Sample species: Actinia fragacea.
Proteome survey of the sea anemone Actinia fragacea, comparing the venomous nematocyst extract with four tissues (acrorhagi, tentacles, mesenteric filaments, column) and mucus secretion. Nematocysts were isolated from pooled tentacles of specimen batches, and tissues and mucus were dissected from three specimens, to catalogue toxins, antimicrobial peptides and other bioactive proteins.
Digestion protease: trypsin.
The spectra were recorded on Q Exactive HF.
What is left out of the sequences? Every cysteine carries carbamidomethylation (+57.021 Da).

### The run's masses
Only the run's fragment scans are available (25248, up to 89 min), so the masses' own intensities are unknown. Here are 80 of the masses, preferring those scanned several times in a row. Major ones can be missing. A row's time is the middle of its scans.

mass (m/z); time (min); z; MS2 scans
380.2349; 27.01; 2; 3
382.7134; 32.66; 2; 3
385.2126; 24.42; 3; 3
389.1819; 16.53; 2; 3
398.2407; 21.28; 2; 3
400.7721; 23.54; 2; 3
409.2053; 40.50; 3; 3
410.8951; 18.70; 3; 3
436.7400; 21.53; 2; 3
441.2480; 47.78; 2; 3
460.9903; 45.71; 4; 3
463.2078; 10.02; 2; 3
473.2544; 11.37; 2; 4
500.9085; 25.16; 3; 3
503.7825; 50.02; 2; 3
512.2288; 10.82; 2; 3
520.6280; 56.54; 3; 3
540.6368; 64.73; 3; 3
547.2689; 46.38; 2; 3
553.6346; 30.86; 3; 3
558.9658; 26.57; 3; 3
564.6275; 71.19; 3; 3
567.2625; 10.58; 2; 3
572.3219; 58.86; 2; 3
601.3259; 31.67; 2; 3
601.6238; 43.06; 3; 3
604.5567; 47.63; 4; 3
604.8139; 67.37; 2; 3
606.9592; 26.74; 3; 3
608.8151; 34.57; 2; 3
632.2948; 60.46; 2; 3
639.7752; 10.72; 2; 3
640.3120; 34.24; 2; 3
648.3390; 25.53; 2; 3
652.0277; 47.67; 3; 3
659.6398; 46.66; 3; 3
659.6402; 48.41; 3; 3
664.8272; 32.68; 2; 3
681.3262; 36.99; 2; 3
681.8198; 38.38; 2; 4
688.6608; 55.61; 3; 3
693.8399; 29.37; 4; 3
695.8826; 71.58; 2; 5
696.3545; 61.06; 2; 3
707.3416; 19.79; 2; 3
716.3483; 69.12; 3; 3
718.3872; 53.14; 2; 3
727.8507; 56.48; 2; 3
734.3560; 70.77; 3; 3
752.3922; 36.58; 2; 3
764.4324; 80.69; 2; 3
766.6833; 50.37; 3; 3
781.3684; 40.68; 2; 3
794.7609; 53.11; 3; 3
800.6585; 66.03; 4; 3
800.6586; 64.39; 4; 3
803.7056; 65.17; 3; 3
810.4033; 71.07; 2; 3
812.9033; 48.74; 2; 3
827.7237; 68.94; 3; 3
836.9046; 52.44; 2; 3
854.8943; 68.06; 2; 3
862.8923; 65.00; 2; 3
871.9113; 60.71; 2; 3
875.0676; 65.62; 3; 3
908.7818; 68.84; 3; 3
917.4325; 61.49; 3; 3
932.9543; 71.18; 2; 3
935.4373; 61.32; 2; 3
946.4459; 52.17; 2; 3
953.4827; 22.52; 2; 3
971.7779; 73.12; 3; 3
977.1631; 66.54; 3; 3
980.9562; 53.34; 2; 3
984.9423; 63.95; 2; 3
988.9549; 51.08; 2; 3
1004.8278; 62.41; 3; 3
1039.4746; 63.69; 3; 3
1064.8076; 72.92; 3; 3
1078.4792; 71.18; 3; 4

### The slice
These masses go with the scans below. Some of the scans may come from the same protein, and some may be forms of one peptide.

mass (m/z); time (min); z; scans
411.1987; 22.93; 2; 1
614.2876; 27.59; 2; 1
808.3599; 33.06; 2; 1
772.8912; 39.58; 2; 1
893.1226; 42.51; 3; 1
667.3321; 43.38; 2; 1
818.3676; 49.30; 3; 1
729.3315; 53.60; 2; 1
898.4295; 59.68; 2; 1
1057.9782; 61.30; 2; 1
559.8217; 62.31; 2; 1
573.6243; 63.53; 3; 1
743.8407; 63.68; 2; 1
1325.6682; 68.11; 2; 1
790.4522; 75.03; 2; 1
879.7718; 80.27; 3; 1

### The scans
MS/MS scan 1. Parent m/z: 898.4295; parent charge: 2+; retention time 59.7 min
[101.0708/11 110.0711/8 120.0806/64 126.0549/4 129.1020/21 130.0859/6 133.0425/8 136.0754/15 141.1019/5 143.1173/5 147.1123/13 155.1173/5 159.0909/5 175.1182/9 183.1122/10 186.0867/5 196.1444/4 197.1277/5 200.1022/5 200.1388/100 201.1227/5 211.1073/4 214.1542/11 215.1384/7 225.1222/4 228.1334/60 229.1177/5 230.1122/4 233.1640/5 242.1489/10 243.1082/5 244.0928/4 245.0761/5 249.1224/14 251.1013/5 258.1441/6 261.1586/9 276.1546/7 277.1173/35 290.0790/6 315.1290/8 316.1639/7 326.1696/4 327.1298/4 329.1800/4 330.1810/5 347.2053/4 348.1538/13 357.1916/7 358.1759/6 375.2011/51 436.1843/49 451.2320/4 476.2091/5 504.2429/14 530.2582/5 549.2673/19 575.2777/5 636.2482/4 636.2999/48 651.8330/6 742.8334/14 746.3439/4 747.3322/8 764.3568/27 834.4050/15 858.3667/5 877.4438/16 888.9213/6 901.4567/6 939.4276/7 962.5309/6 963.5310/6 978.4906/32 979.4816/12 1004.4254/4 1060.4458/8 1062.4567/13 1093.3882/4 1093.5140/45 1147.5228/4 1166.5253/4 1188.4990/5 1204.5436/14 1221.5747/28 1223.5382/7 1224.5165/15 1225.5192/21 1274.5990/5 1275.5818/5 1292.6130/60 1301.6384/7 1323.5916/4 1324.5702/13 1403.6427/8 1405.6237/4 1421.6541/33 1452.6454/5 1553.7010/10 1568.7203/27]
Proposed peptide: NLFEAQDTLQSICEK
Probability: 99%
Alternatives: nothing close
Protein: Exportin-2 (LOC116290462, A0A6P8HKY8, Actinia tenebrosa)
Fragment matches:
147.1123: y1 +K
276.1546: y2 +E
436.1843: y3 +C
549.2673: y4 +I
636.2999: y5 +S
764.3568: y6 +Q
877.4438: y7 +L
978.4906: y8 +T
1093.5140: y9 +D
1221.5747: y10 +Q
1292.6130: y11 +A
1421.6541: y12 +E
1568.7203: y13 +F
228.1334: b2 +NL
375.2011: b3 +F
504.2429: b4 +E
575.2777: b5 +A
129.1020: y1-H2O
130.0859: y1-NH3
258.1441: y2-H2O
746.3439: y6-H2O
747.3322: y6-NH3
1204.5436: y10-NH3
1274.5990: y11-H2O
1275.5818: y11-NH3
1403.6427: y12-H2O
211.1073: b2-NH3
357.1916: b3-H2O
358.1759: b3-NH3
200.1388: a2
347.2053: a3
183.1122: int. SI-H2O
197.1277: int. TL-H2O
200.1022: int. AQ
201.1227: int. SI
214.1542: int. LQ-CO
215.1384: int. TL
233.1640: int. LF-CO
242.1489: int. LQ
244.0928: int. QD
249.1224: int. FE-CO
261.1586: int. LF
277.1173: int. FE
290.0790: int. CE
315.1290: int. AQD
329.1800: int. LQS
348.1538: int. FEA
476.2091: int. FEAQ
101.0708: immonium Q
120.0806: immonium F
133.0425: immonium C(cam)

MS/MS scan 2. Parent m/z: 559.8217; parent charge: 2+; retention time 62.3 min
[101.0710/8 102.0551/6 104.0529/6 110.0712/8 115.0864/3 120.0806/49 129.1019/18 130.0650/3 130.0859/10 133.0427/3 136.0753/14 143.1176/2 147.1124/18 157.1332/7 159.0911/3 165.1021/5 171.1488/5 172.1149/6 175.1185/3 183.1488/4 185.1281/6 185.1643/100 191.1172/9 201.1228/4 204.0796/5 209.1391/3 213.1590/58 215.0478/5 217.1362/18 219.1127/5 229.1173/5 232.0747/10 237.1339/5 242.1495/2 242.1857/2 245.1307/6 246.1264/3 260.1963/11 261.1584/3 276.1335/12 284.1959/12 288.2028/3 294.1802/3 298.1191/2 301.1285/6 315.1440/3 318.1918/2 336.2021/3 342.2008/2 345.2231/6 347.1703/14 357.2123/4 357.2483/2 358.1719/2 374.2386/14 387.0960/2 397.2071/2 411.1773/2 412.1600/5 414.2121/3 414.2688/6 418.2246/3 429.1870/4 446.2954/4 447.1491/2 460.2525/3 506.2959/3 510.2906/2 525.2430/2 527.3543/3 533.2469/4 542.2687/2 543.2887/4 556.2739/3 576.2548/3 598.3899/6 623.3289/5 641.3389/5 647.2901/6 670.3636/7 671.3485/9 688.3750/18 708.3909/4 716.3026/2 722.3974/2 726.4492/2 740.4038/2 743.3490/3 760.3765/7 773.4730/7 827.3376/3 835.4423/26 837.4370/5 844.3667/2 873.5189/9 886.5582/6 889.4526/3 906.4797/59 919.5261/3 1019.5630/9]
Proposed peptide: VLAFQWNIK
Probability: 99%
Alternatives: nothing close
Protein: Uncharacterized protein LOC116290842 (LOC116290842, A0A6P8HFQ7, Actinia tenebrosa)
Fragment matches:
147.1124: y1 +K
260.1963: y2 +I
374.2386: y3 +N
688.3750: y5 +QW
835.4423: y6 +F
418.2246: y6++
906.4797: y7 +A
1019.5630: y8 +L
510.2906: y8++
213.1590: b2 +VL
284.1959: b3 +A
129.1019: y1-H2O
130.0859: y1-NH3
242.1857: y2-H2O
357.2123: y3-NH3
543.2887: y4-NH3
671.3485: y5-NH3
889.4526: y7-NH3
185.1643: a2
157.1332: int. LA-CO
185.1281: int. LA
191.1172: int. AF-CO
219.1127: int. AF
276.1335: int. FQ
301.1285: int. WN
315.1440: int. QW
347.1703: int. AFQ
414.2121: int. WNI
429.1870: int. QWN
460.2525: int. LAFQ
533.2469: int. AFQW
542.2687: int. QWNI
576.2548: int. FQWN
101.0710: immonium Q
120.0806: immonium F
159.0911: immonium W

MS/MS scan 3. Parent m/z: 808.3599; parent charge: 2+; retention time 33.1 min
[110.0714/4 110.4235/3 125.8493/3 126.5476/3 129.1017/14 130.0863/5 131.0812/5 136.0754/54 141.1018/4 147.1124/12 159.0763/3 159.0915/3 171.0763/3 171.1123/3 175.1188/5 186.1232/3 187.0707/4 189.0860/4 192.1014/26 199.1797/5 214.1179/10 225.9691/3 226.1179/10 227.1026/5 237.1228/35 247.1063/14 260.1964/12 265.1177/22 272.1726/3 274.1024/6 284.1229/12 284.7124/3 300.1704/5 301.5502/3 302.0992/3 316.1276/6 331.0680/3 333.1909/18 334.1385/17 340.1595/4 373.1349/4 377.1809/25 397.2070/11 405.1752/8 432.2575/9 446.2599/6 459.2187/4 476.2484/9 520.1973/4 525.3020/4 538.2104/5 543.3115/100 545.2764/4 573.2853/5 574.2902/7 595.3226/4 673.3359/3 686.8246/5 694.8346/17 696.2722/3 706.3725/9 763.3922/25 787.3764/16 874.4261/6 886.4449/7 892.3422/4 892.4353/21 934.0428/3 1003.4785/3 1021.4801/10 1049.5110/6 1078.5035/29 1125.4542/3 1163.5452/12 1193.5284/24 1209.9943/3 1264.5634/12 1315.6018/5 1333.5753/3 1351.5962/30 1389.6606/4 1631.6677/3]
Proposed peptide: YTSADGEEGYPGELK
Probability: 99%
Alternatives: nothing close
Protein: Aldose 1-epimerase (LOC116296960, A0A6P8I8F7, Actinia tenebrosa)
Fragment matches:
147.1124: y1 +K
260.1964: y2 +L
446.2599: y4 +GE
543.3115: y5 +P
706.3725: y6 +Y
763.3922: y7 +G
892.4353: y8 +E
1021.4801: y9 +E
1078.5035: y10 +G
1193.5284: y11 +D
1264.5634: y12 +A
1351.5962: y13 +S
265.1177: b2 +YT
538.2104: b5 +SAD
129.1017: y1-H2O
130.0863: y1-NH3
525.3020: y5-H2O
874.4261: y8-H2O
1003.4785: y9-H2O
1333.5753: y13-H2O
247.1063: b2-H2O
334.1385: b3-H2O
405.1752: b4-H2O
520.1973: b5-H2O
237.1228: a2
131.0812: int. SA-CO
159.0763: int. SA
171.0763: int. TS-H2O
187.0707: int. AD
189.0860: int. TS
274.1024: int. SAD
284.1229: int. PGE
302.0992: int. DGE
373.1349: int. ADGE
397.2070: int. PGEL
136.0754: immonium Y

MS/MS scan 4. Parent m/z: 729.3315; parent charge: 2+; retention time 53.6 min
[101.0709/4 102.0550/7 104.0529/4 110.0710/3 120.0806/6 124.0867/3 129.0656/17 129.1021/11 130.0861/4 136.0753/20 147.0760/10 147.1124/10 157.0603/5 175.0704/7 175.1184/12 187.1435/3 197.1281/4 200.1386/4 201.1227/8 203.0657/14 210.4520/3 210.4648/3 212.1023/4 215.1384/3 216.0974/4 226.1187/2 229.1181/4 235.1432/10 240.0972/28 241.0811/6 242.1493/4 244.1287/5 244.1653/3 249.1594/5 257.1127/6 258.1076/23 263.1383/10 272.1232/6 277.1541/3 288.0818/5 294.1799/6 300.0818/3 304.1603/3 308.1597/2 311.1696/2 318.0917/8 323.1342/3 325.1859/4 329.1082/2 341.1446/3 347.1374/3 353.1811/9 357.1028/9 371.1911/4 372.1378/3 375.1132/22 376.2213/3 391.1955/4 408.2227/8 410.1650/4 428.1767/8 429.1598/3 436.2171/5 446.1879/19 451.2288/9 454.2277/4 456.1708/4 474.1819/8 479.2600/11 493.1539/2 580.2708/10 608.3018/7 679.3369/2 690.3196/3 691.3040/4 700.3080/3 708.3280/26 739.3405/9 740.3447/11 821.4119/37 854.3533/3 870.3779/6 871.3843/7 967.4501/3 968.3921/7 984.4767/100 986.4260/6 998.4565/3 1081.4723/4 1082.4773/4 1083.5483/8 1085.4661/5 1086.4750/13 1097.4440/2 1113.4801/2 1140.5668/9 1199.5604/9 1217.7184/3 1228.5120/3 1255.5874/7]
Proposed peptide: SDDGVYLQEFER
Probability: 99%
Alternatives: nothing close
Protein: Uncharacterized protein LOC116290842 (LOC116290842, A0A6P8HFQ7, Actinia tenebrosa)
Fragment matches:
175.1184: y1 +R
304.1603: y2 +E
451.2288: y3 +F
580.2708: y4 +E
708.3280: y5 +Q
821.4119: y6 +L
984.4767: y7 +Y
1083.5483: y8 +V
1140.5668: y9 +G
1255.5874: y10 +D
203.0657: b2 +SD
318.0917: b3 +D
375.1132: b4 +G
474.1819: b5 +V
690.3196: y5-H2O
691.3040: y5-NH3
967.4501: y7-NH3
300.0818: b3-H2O
357.1028: b4-H2O
456.1708: b5-H2O
175.0704: a2
446.1879: a5
235.1432: int. VY-CO
240.0972: int. QE-H2O
242.1493: int. LQ
249.1594: int. YL-CO
258.1076: int. QE
263.1383: int. VY
272.1232: int. DGV
277.1541: int. YL
288.0818: int. DDG
353.1811: int. LQE-H2O
371.1911: int. LQE
376.2213: int. VYL
101.0709: immonium Q
102.0550: immonium E
120.0806: immonium F
136.0753: immonium Y

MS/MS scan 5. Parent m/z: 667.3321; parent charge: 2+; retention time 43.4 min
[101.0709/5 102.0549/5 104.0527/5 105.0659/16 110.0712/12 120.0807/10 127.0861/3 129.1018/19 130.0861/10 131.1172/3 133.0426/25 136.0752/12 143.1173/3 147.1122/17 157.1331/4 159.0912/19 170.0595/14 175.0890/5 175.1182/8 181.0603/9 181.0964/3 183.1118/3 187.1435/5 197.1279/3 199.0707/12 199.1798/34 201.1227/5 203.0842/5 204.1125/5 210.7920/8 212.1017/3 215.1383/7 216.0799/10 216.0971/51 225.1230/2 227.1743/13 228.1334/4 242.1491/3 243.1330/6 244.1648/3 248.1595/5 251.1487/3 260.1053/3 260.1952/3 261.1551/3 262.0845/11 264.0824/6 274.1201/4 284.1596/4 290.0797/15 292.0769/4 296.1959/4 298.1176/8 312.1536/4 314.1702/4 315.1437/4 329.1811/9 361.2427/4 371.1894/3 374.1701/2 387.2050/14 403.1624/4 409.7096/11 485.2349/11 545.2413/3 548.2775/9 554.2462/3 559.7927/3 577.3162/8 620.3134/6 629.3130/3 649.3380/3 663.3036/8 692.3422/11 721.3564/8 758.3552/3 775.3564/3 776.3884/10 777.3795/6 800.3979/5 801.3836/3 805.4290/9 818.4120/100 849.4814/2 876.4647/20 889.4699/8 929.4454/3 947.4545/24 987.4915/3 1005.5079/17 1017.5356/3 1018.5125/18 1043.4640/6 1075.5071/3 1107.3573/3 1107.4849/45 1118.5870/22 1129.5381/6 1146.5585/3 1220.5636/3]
Proposed peptide: LLCEPTATWSR
Probability: 99%
Alternatives: nothing close
Protein: Exportin-2 (LOC116290462, A0A6P8HKY8, Actinia tenebrosa)
Fragment matches:
175.1182: y1 +R
620.3134: y5
721.3564: y6 +T
818.4120: y7 +P
409.7096: y7++
947.4545: y8 +E
1107.4849: y9 +C
554.2462: y9++
1220.5636: y10 +L
227.1743: b2 +LL
387.2050: b3 +C
800.3979: y7-H2O
801.3836: y7-NH3
929.4454: y8-H2O
545.2413: y9-H2O++
199.1798: a2
371.1894: int. PTAT
403.1624: int. LCE
102.0549: immonium E
133.0426: immonium C(cam)
159.0912: immonium W

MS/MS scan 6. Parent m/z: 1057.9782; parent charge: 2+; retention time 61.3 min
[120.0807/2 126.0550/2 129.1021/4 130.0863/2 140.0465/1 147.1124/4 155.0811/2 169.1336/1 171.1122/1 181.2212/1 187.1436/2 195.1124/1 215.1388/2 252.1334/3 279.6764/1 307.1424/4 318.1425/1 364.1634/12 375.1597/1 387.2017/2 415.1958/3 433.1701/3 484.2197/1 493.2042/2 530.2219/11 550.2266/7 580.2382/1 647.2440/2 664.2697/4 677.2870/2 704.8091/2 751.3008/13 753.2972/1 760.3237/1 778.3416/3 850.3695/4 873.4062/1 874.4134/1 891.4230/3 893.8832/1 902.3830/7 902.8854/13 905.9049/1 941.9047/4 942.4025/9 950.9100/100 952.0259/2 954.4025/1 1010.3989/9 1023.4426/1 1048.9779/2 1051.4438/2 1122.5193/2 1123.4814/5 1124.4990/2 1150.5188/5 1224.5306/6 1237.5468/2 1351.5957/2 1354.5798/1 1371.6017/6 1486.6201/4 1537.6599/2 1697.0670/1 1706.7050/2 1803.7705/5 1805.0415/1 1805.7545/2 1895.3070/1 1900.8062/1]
Proposed peptide: LTPPGYDFTLCVSNGEGCK
Probability: 99%
Alternatives: nothing close
Protein: Aldose 1-epimerase (LOC116296960, A0A6P8I8F7, Actinia tenebrosa)
Fragment matches:
147.1124: y1 +K
307.1424: y2 +C
364.1634: y3 +G
493.2042: y4 +E
550.2266: y5 +G
664.2697: y6 +N
751.3008: y7 +S
850.3695: y8 +V
1010.3989: y9 +C
1123.4814: y10 +L
1224.5306: y11 +T
1371.6017: y12 +F
1486.6201: y13 +D
1706.7050: y15 +GY
1803.7705: y16 +P
902.3830: y16++
1900.8062: y17 +P
950.9100: y17++
215.1388: b2 +LT
891.4230: b8
129.1021: y1-H2O
130.0863: y1-NH3
647.2440: y6-NH3
1354.5798: y12-NH3
941.9047: y17-H2O++
942.4025: y17-NH3++
873.4062: b8-H2O
187.1436: a2
1048.9779: prec-H2O++
155.0811: int. PG
195.1124: int. PP
252.1334: int. PPG
318.1425: int. PGY
415.1958: int. PPGY
433.1701: int. PGYD
530.2219: int. PPGYD
580.2382: int. PGYDF
677.2870: int. PPGYDF
120.0807: immonium F
874.4134: b8-H2O iso1
902.8854: y16++ iso1

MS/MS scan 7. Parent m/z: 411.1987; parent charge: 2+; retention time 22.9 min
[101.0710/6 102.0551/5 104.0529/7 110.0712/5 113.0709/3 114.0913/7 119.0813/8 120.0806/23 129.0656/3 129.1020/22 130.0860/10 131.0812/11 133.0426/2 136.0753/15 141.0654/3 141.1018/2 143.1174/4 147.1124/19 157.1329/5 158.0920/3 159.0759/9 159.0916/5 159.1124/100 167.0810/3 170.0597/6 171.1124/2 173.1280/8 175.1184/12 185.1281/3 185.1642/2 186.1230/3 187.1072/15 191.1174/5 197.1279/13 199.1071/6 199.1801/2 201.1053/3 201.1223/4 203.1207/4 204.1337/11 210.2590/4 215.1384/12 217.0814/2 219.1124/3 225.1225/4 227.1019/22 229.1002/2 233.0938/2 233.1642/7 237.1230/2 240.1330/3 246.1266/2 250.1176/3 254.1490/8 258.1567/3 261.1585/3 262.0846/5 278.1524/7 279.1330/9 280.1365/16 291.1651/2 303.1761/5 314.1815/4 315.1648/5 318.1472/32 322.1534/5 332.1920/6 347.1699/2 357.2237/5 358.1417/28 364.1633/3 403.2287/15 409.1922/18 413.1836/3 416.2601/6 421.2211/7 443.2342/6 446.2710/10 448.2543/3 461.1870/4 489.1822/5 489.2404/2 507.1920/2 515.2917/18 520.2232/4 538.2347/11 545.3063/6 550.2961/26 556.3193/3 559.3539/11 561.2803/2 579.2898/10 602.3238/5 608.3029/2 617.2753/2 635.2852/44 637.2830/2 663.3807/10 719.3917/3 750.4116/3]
Proposed peptide: unknown
Part of the spectrum fits: ASLFAQGK (2+, m/z 411.23): y1 147.1124, b2 159.0759, y2 204.1337, y3 332.1920, y4 403.2287, y5 550.2961, y6 663.3807, y7 750.4116

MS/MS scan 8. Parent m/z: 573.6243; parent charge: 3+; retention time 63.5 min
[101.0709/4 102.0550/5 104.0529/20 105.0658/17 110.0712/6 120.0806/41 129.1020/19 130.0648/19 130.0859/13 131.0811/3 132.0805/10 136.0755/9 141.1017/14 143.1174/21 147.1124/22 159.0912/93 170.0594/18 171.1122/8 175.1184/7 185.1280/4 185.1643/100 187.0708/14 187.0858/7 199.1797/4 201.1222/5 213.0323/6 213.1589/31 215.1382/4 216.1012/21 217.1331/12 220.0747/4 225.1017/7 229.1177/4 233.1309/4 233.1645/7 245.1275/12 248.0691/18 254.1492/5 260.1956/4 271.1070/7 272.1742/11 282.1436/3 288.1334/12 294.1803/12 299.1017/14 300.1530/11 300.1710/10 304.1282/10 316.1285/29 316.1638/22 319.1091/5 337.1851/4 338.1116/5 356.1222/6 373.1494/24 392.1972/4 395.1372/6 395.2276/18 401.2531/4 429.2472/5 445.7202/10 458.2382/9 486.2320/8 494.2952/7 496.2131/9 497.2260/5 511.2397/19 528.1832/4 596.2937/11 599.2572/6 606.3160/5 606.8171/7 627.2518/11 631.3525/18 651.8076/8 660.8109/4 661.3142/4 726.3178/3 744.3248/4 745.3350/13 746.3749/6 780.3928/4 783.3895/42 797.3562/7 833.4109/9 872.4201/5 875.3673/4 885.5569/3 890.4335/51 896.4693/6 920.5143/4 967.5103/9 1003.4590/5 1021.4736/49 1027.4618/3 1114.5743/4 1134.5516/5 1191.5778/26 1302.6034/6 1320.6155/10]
Proposed peptide: VLWEGIMGSDHVTFK
Probability: 99%
Alternatives: nothing close
Protein: Aldose 1-epimerase (LOC116296960, A0A6P8I8F7, Actinia tenebrosa)
Fragment matches:
147.1124: y1 +K
294.1803: y2 +F
395.2276: y3 +T
494.2952: y4 +V
631.3525: y5 +H
746.3749: y6 +D
833.4109: y7 +S
890.4335: y8 +G
445.7202: y8++
1021.4736: y9 +M
511.2397: y9++
1134.5516: y10 +I
1191.5778: y11 +G
596.2937: y11++
1320.6155: y12 +E
660.8109: y12++
213.1589: b2 +VL
129.1020: y1-H2O
130.0859: y1-NH3
872.4201: y8-H2O
1003.4590: y9-H2O
1302.6034: y12-H2O
651.8076: y12-H2O++
745.3350: y13-NH3++
185.1643: a2
143.1174: int. GI-CO
171.1122: int. GI
187.0708: int. EG
201.1222: int. VT
272.1742: int. LW-CO
282.1436: int. EGI-H2O
288.1334: int. WE-CO
300.1530: int. EGI
300.1710: int. LW
316.1285: int. WE
373.1494: int. WEG
486.2320: int. LWEG
102.0550: immonium E
104.0529: immonium M
110.0712: immonium H
120.0806: immonium F
159.0912: immonium W
661.3142: y12++ iso1

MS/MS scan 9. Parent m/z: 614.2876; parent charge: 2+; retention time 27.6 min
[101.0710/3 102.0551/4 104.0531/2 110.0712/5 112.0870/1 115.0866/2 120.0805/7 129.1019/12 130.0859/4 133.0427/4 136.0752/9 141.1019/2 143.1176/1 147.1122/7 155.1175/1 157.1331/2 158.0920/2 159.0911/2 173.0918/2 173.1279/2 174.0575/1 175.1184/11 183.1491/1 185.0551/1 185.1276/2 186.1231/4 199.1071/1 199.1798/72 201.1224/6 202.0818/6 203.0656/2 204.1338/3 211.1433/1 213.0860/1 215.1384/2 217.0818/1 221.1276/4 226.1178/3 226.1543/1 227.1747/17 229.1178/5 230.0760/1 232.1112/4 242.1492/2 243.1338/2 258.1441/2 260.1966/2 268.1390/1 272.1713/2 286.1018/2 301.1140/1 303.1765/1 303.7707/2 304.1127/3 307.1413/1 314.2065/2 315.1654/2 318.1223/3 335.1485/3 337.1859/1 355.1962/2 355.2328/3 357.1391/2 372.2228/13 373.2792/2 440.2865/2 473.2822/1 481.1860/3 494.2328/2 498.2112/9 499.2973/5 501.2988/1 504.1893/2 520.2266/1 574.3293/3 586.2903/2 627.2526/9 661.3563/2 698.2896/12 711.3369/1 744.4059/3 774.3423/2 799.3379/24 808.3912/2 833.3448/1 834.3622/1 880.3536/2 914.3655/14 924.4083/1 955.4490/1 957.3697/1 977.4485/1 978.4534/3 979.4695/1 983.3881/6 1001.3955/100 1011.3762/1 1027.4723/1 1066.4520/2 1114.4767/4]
Proposed peptide: LISDTAEYCR
Probability: 99%
Alternatives: nothing close
Protein: Probable acyl-CoA dehydrogenase 6 (LOC116301830, A0A6P8IJ55, Actinia tenebrosa)
Fragment matches:
175.1184: y1 +R
335.1485: y2 +C
498.2112: y3 +Y
627.2526: y4 +E
698.2896: y5 +A
799.3379: y6 +T
914.3655: y7 +D
1001.3955: y8 +S
1114.4767: y9 +I
227.1747: b2 +LI
314.2065: b3 +S
158.0920: y1-NH3
318.1223: y2-NH3
481.1860: y3-NH3
983.3881: y8-H2O
199.1798: a2
173.0918: int. TA
173.1279: int. IS-CO
185.0551: int. SD-H2O
201.1224: int. IS
203.0656: int. SD
217.0818: int. DT
286.1018: int. SDT-H2O
304.1127: int. SDT
102.0551: immonium E
112.0870: immonium R-NH3
133.0427: immonium C(cam)
136.0752: immonium Y

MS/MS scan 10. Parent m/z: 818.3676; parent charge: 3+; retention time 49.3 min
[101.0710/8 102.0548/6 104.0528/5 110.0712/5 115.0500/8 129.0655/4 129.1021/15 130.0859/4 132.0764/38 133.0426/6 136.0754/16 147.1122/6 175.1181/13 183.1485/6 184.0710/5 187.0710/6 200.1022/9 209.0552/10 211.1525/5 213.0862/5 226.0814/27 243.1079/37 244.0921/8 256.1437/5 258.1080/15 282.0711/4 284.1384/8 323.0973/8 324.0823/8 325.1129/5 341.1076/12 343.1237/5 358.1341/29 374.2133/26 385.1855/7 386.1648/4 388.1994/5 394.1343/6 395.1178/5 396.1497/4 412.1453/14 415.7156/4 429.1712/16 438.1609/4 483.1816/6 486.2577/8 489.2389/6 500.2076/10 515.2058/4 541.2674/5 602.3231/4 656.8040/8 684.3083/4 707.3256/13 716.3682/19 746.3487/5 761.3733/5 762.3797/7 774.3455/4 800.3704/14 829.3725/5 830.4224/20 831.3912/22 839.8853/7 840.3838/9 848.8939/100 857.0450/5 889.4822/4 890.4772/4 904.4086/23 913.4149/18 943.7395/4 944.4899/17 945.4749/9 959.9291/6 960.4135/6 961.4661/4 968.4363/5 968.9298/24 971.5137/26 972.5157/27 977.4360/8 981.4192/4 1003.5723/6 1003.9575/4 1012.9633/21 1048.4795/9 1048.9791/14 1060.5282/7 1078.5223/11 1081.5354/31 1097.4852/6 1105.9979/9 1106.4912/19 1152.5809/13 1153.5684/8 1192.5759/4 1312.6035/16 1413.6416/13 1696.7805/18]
Proposed peptide: NQDAAQEPWTCAHLDNLDQAR
Probability: 99%
Alternatives: nothing close
Protein: Protein wntless homolog (LOC116299744, A0A6P8IAS8, Actinia tenebrosa)
Fragment matches:
175.1181: y1 +R
374.2133: y3 +QA
489.2389: y4 +D
602.3231: y5 +L
716.3682: y6 +N
831.3912: y7 +D
1081.5354: y9 +HL
541.2674: y9++
1152.5809: y10 +A
1312.6035: y11 +C
656.8040: y11++
1413.6416: y12 +T
707.3256: y12++
800.3704: y13++ +W
1696.7805: y14 +P
848.8939: y14++
913.4149: y15++ +E
977.4360: y16++ +Q
1012.9633: y17++ +A
1048.4795: y18++ +A
1105.9979: y19++ +D
243.1079: b2 +NQ
358.1341: b3 +D
429.1712: b4 +A
500.2076: b5 +A
839.8853: y14-H2O++
840.3838: y14-NH3++
904.4086: y15-H2O++
968.4363: y16-H2O++
968.9298: y16-NH3++
1003.9575: y17-H2O++
1097.4852: y19-NH3++
226.0814: b2-NH3
341.1076: b3-NH3
412.1453: b4-NH3
483.1816: b5-NH3
187.0710: int. DA
200.1022: int. AQ
244.0921: int. QD
256.1437: int. PW-CO
258.1080: int. QE
284.1384: int. PW
385.1855: int. PWT
386.1648: int. QDAA
101.0710: immonium Q
102.0548: immonium E
110.0712: immonium H
133.0426: immonium C(cam)
1048.9791: y18++ iso1
1106.4912: y19++ iso1

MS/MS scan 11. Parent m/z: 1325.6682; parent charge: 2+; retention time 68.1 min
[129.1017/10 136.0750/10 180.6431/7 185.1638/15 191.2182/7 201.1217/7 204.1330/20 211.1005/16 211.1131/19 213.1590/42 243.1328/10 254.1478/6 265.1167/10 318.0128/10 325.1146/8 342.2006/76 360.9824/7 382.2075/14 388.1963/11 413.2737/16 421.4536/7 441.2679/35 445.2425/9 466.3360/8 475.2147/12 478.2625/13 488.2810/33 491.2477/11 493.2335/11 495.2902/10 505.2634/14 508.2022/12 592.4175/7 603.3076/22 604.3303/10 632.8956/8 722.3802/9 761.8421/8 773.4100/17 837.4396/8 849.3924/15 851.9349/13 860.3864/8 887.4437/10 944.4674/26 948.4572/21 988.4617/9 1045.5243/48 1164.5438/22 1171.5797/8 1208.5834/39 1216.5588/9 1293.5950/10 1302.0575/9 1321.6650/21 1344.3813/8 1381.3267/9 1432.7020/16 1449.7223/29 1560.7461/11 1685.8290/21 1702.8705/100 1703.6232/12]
Proposed peptide: VLEVYTDQPGVQLYTGNGLDGNIGK
Probability: 99%
Alternatives: nothing close
Protein: Aldose 1-epimerase (LOC116296960, A0A6P8I8F7, Actinia tenebrosa)
Fragment matches:
204.1330: y2 +GK
488.2810: y5 +GNI
603.3076: y6 +D
773.4100: y8 +GL
887.4437: y9 +N
944.4674: y10 +G
1208.5834: y12 +YT
1321.6650: y13 +L
1449.7223: y14 +Q
1702.8705: y17 +PGV
851.9349: y17++
213.1590: b2 +VL
342.2006: b3 +E
441.2679: b4 +V
604.3303: b5 +Y
948.4572: b8 +TDQ
1045.5243: b9 +P
129.1017: y1-H2O
1432.7020: y14-NH3
1685.8290: y17-NH3
185.1638: a2
413.2737: a4
243.1328: int. LE
254.1478: int. PGV
265.1167: int. YT
382.2075: int. QPGV
495.2902: int. PGVQL
505.2634: int. LEVY
508.2022: int. YTDQ
136.0750: immonium Y

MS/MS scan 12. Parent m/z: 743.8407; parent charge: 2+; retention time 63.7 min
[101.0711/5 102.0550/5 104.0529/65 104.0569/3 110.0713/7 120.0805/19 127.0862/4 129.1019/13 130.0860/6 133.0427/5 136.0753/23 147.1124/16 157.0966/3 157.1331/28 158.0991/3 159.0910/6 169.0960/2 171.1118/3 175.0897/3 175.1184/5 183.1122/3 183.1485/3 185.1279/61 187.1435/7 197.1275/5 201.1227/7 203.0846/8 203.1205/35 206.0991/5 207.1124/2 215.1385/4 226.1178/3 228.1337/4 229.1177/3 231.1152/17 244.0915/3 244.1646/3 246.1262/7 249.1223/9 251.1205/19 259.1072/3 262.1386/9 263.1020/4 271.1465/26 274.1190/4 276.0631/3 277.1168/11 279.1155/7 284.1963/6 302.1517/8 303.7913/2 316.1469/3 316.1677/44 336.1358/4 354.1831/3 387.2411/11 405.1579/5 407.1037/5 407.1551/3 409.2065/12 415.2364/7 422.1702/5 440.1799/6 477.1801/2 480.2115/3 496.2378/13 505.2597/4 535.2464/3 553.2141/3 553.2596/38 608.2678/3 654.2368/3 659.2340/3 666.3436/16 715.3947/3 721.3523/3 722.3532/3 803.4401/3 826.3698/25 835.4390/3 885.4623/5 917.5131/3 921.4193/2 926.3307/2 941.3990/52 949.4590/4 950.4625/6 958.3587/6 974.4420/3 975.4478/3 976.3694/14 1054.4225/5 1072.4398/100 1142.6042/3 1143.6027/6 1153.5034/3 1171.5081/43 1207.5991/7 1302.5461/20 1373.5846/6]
Proposed peptide: LAMVMDCIGSFDK
Probability: 99%
Alternatives: nothing close
Protein: Uncharacterized protein LOC116290842 (LOC116290842, A0A6P8HFQ7, Actinia tenebrosa)
Fragment matches:
147.1124: y1 +K
262.1386: y2 +D
409.2065: y3 +F
496.2378: y4 +S
553.2596: y5 +G
666.3436: y6 +I
826.3698: y7 +C
941.3990: y8 +D
1072.4398: y9 +M
1171.5081: y10 +V
1302.5461: y11 +M
1373.5846: y12 +A
185.1279: b2 +LA
316.1677: b3 +M
415.2364: b4 +V
129.1019: y1-H2O
130.0860: y1-NH3
535.2464: y5-H2O
1054.4225: y9-H2O
1153.5034: y10-H2O
157.1331: a2
387.2411: a4
171.1118: int. IG
175.0897: int. AM-CO
203.0846: int. AM
203.1205: int. MV-CO
231.1152: int. MV
246.1262: int. CI-CO
263.1020: int. FD
274.1190: int. CI
276.0631: int. DC
302.1517: int. AMV
407.1037: int. MDC
407.1551: int. GSFD
477.1801: int. MVMD
104.0529: immonium M
120.0805: immonium F
133.0427: immonium C(cam)

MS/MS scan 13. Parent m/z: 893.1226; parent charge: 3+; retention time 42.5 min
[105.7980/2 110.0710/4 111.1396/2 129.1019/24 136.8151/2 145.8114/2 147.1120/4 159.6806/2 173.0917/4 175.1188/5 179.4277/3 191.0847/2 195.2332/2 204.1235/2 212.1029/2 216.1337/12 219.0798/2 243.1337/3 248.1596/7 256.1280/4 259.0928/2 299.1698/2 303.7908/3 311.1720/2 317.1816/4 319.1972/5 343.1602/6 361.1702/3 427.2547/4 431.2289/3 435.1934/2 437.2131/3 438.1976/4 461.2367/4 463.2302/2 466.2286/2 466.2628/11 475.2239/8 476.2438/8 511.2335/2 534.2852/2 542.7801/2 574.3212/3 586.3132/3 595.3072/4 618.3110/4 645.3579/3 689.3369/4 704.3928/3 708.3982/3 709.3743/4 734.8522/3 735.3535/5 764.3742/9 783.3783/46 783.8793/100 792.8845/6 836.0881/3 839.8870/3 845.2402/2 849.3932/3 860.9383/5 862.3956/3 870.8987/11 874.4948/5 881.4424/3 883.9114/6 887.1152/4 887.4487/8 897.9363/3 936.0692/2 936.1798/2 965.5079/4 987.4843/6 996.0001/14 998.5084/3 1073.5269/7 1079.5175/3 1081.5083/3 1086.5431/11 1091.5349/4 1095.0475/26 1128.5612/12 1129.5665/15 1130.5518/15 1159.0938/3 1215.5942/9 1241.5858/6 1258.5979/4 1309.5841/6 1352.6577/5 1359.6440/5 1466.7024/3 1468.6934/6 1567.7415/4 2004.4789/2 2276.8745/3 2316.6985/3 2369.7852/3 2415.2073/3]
Proposed peptide: ATTSKPTPVNLTNHSYFNLGGQTTK
Probability: 99%
Alternatives: nothing close
Protein: Aldose 1-epimerase (LOC116296960, A0A6P8I8F7, Actinia tenebrosa)
Fragment matches:
147.1120: y1 +K
248.1596: y2 +T
534.2852: y5 +GQT
704.3928: y7 +LG
965.5079: y9 +FN
1128.5612: y10 +Y
1215.5942: y11 +S
1352.6577: y12 +H
1466.7024: y13 +N
1567.7415: y14 +T
897.9363: y16++ +NL
996.0001: y18++ +PV
1095.0475: y20++ +PT
1159.0938: y21++ +K
173.0917: b2 +AT
361.1702: b4 +TS
586.3132: b6 +KP
987.4843: b18++
129.1019: y1-H2O
1086.5431: y20-NH3++
256.1280: b3-H2O
343.1602: b4-H2O
887.1152: prec-H2O+++
887.4487: prec-NH3+++
299.1698: int. TSK-H2O
311.1720: int. PVN
317.1816: int. TSK
110.0710: immonium H
1129.5665: y10 iso1

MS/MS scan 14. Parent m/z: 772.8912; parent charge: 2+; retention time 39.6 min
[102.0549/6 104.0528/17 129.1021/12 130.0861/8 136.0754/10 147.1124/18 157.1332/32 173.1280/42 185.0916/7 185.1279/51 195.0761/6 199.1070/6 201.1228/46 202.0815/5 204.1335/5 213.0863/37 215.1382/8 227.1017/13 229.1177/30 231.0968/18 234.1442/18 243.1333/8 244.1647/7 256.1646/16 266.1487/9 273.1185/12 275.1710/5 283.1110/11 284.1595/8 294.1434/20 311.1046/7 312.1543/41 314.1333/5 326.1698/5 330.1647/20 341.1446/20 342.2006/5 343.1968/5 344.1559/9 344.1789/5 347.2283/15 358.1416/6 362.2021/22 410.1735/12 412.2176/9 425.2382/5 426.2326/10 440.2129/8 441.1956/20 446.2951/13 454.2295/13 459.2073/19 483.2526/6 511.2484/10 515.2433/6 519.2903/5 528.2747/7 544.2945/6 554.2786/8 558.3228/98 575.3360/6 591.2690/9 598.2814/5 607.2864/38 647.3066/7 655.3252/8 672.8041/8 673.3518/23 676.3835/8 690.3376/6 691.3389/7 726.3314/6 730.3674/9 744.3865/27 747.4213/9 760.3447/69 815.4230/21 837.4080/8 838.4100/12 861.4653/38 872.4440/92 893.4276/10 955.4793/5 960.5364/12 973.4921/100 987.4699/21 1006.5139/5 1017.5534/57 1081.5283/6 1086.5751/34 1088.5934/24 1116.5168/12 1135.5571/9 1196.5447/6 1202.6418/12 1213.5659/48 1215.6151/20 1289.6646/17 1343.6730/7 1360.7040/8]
Proposed peptide: ETVELTGAADPVSGAK
Probability: 99%
Alternatives: nothing close
Protein: Protein wntless homolog (LOC116299744, A0A6P8IAS8, Actinia tenebrosa)
Fragment matches:
147.1124: y1 +K
275.1710: y3 +GA
362.2021: y4 +S
558.3228: y6 +PV
744.3865: y8 +AD
815.4230: y9 +A
973.4921: y11 +TG
1086.5751: y12 +L
1215.6151: y13 +E
231.0968: b2 +ET
330.1647: b3 +V
459.2073: b4 +E
129.1021: y1-H2O
130.0861: y1-NH3
201.1228: y2-NH3
955.4793: y11-H2O
213.0863: b2-H2O
312.1543: b3-H2O
441.1956: b4-H2O
554.2786: b5-H2O
655.3252: b6-H2O
102.0549: a1
215.1382: int. LT
229.1177: int. VE
243.1333: int. EL
266.1487: int. PVS-H2O
284.1595: int. PVS
326.1698: int. ELT-H2O
342.2006: int. VEL
344.1789: int. ELT
412.2176: int. PVSGA
Another precursor seems to contribute: ALASNAGVNATEVISK (2+, m/z 772.92): b2 185.1279, y2 234.1442, b3 256.1646, b4 343.1968, y3 347.2283, y4 446.2951, b6 528.2747, y5 575.3360, y6 676.3835, y7 747.4213, y8 861.4653, y9 960.5364, y10 1017.5534, y11 1088.5934, y12 1202.6418, y13 1289.6646, y14 1360.7040

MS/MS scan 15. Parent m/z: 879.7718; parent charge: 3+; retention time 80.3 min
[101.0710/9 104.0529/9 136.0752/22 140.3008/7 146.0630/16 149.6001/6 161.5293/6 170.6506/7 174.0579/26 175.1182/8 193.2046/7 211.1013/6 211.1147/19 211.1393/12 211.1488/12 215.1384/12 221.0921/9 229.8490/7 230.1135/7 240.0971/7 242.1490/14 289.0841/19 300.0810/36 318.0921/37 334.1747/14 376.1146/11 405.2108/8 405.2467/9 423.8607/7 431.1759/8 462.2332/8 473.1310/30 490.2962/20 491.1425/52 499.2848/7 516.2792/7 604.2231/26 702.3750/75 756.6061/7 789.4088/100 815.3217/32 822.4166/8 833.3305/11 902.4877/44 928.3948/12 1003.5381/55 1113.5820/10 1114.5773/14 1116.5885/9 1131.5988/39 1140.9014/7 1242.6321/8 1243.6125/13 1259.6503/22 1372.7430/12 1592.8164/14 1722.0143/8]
Proposed peptide: (ac)-MDSDLQTLVGYLQQTLSPDTTIR
Probability: 99%
Alternatives: nothing close
Protein: Exportin-2 (LOC116290462, A0A6P8HKY8, Actinia tenebrosa)
Fragment matches:
175.1182: y1 +R
490.2962: y4 +TTI
702.3750: y6 +PD
789.4088: y7 +S
902.4877: y8 +L
1003.5381: y9 +T
1131.5988: y10 +Q
1259.6503: y11 +Q
1372.7430: y12 +L
1592.8164: y14 +GY
174.0579: b1 +(ac)-M
289.0841: b2 +D
376.1146: b3 +S
491.1425: b4 +D
604.2231: b5 +L
833.3305: b7 +QT
1113.5820: y10-H2O
1114.5773: y10-NH3
1242.6321: y11-NH3
473.1310: b4-H2O
815.3217: b7-H2O
928.3948: b8-H2O
146.0630: a1
215.1384: int. TL
221.0921: int. GY
230.1135: int. QT
242.1490: int. LQ
300.0810: int. DSD-H2O
318.0921: int. DSD
334.1747: int. GYL
405.2108: int. YLQ
431.1759: int. DSDL
462.2332: int. GYLQ
101.0710: immonium Q
104.0529: immonium M
136.0752: immonium Y

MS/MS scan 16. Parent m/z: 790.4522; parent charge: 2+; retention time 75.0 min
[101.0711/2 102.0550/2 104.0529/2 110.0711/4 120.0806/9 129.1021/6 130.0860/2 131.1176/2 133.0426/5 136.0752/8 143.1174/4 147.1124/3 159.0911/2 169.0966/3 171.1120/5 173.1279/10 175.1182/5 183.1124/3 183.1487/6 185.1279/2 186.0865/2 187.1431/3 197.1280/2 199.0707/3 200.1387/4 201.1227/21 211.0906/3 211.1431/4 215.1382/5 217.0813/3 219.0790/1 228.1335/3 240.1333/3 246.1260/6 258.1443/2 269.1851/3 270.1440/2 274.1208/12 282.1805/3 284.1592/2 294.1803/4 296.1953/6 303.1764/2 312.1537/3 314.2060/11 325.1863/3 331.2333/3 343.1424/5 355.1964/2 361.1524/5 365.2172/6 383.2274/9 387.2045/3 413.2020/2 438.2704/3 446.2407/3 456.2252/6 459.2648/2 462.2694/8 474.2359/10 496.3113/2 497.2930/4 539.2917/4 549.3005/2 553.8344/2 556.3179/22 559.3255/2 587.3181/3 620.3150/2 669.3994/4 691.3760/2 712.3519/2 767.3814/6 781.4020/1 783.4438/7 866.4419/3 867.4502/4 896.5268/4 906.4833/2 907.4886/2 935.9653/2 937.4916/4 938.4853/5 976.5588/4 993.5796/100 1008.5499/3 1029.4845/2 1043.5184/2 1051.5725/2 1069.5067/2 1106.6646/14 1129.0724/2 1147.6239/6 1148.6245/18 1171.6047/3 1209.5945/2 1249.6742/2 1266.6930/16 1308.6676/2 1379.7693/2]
Proposed peptide: SLICLPLNLPGVQR
Probability: 99%
Alternatives: nothing close
Protein: Probable acyl-CoA dehydrogenase 6 (LOC116301830, A0A6P8IJ55, Actinia tenebrosa)
Fragment matches:
175.1182: y1 +R
303.1764: y2 +Q
459.2648: y4 +GV
556.3179: y5 +P
669.3994: y6 +L
783.4438: y7 +N
896.5268: y8 +L
993.5796: y9 +P
497.2930: y9++
1106.6646: y10 +L
553.8344: y10++
1266.6930: y11 +C
1379.7693: y12 +I
201.1227: b2 +SL
314.2060: b3 +I
474.2359: b4 +C
587.3181: b5 +L
539.2917: y5-NH3
976.5588: y9-NH3
1249.6742: y11-NH3
183.1124: b2-H2O
296.1953: b3-H2O
456.2252: b4-H2O
173.1279: a2
446.2407: a4
559.3255: a5
183.1487: int. LP-CO
200.1387: int. LN-CO
211.1431: int. LP
228.1335: int. LN
246.1260: int. IC-CO
274.1208: int. IC
325.1863: int. PLN
387.2045: int. LIC
438.2704: int. LPLN
101.0711: immonium Q
133.0426: immonium C(cam)

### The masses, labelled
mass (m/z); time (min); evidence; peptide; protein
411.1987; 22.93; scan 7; unlabelled; -
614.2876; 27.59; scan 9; LISDTAEYCR; Probable acyl-CoA dehydrogenase 6 (A0A6P8IJ55)
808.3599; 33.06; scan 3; YTSADGEEGYPGELK; Aldose 1-epimerase (A0A6P8I8F7)
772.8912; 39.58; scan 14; ETVELTGAADPVSGAK; Protein wntless homolog (A0A6P8IAS8)
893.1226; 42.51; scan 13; ATTSKPTPVNLTNHSYFNLGGQTTK; Aldose 1-epimerase (A0A6P8I8F7)
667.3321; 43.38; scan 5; LLCEPTATWSR; Exportin-2 (A0A6P8HKY8)
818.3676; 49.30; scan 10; NQDAAQEPWTCAHLDNLDQAR; Protein wntless homolog (A0A6P8IAS8)
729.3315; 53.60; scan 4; SDDGVYLQEFER; Uncharacterized protein LOC116290842 (A0A6P8HFQ7)
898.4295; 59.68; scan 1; NLFEAQDTLQSICEK; Exportin-2 (A0A6P8HKY8)
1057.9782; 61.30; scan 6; LTPPGYDFTLCVSNGEGCK; Aldose 1-epimerase (A0A6P8I8F7)
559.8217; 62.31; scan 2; VLAFQWNIK; Uncharacterized protein LOC116290842 (A0A6P8HFQ7)
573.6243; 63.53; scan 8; VLWEGIMGSDHVTFK; Aldose 1-epimerase (A0A6P8I8F7)
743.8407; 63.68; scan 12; LAMVMDCIGSFDK; Uncharacterized protein LOC116290842 (A0A6P8HFQ7)
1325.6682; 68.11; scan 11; VLEVYTDQPGVQLYTGNGLDGNIGK; Aldose 1-epimerase (A0A6P8I8F7)
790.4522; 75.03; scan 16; SLICLPLNLPGVQR; Probable acyl-CoA dehydrogenase 6 (A0A6P8IJ55)
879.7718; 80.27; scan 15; (ac)-MDSDLQTLVGYLQQTLSPDTTIR; Exportin-2 (A0A6P8HKY8)

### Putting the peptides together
- Scans 1, 5 and 15: 3 peptides of Exportin-2 (LOC116290462, A0A6P8HKY8, Actinia tenebrosa). These scans cover residues 1-23, 330-344 and 845-855 of its 966 residues.
- Scans 2, 4 and 12: 3 peptides of Uncharacterized protein LOC116290842 (LOC116290842, A0A6P8HFQ7, Actinia tenebrosa). These scans cover residues 196-208, 246-257 and 270-278 of its 462 residues.
- Scans 3, 6, 8, 11 and 13: 5 peptides of Aldose 1-epimerase (LOC116296960, A0A6P8I8F7, Actinia tenebrosa). These scans cover residues 116-145, 164-188, 241-259 and 270-294 of its 344 residues.
- Scans 9 and 16: 2 peptides of Probable acyl-CoA dehydrogenase 6 (LOC116301830, A0A6P8IJ55, Actinia tenebrosa). These scans cover residues 227-240 and 302-311 of its 433 residues.
- Scans 10 and 14: 2 peptides of Protein wntless homolog (LOC116299744, A0A6P8IAS8, Actinia tenebrosa). These scans cover residues 53-73 and 508-523 of its 537 residues.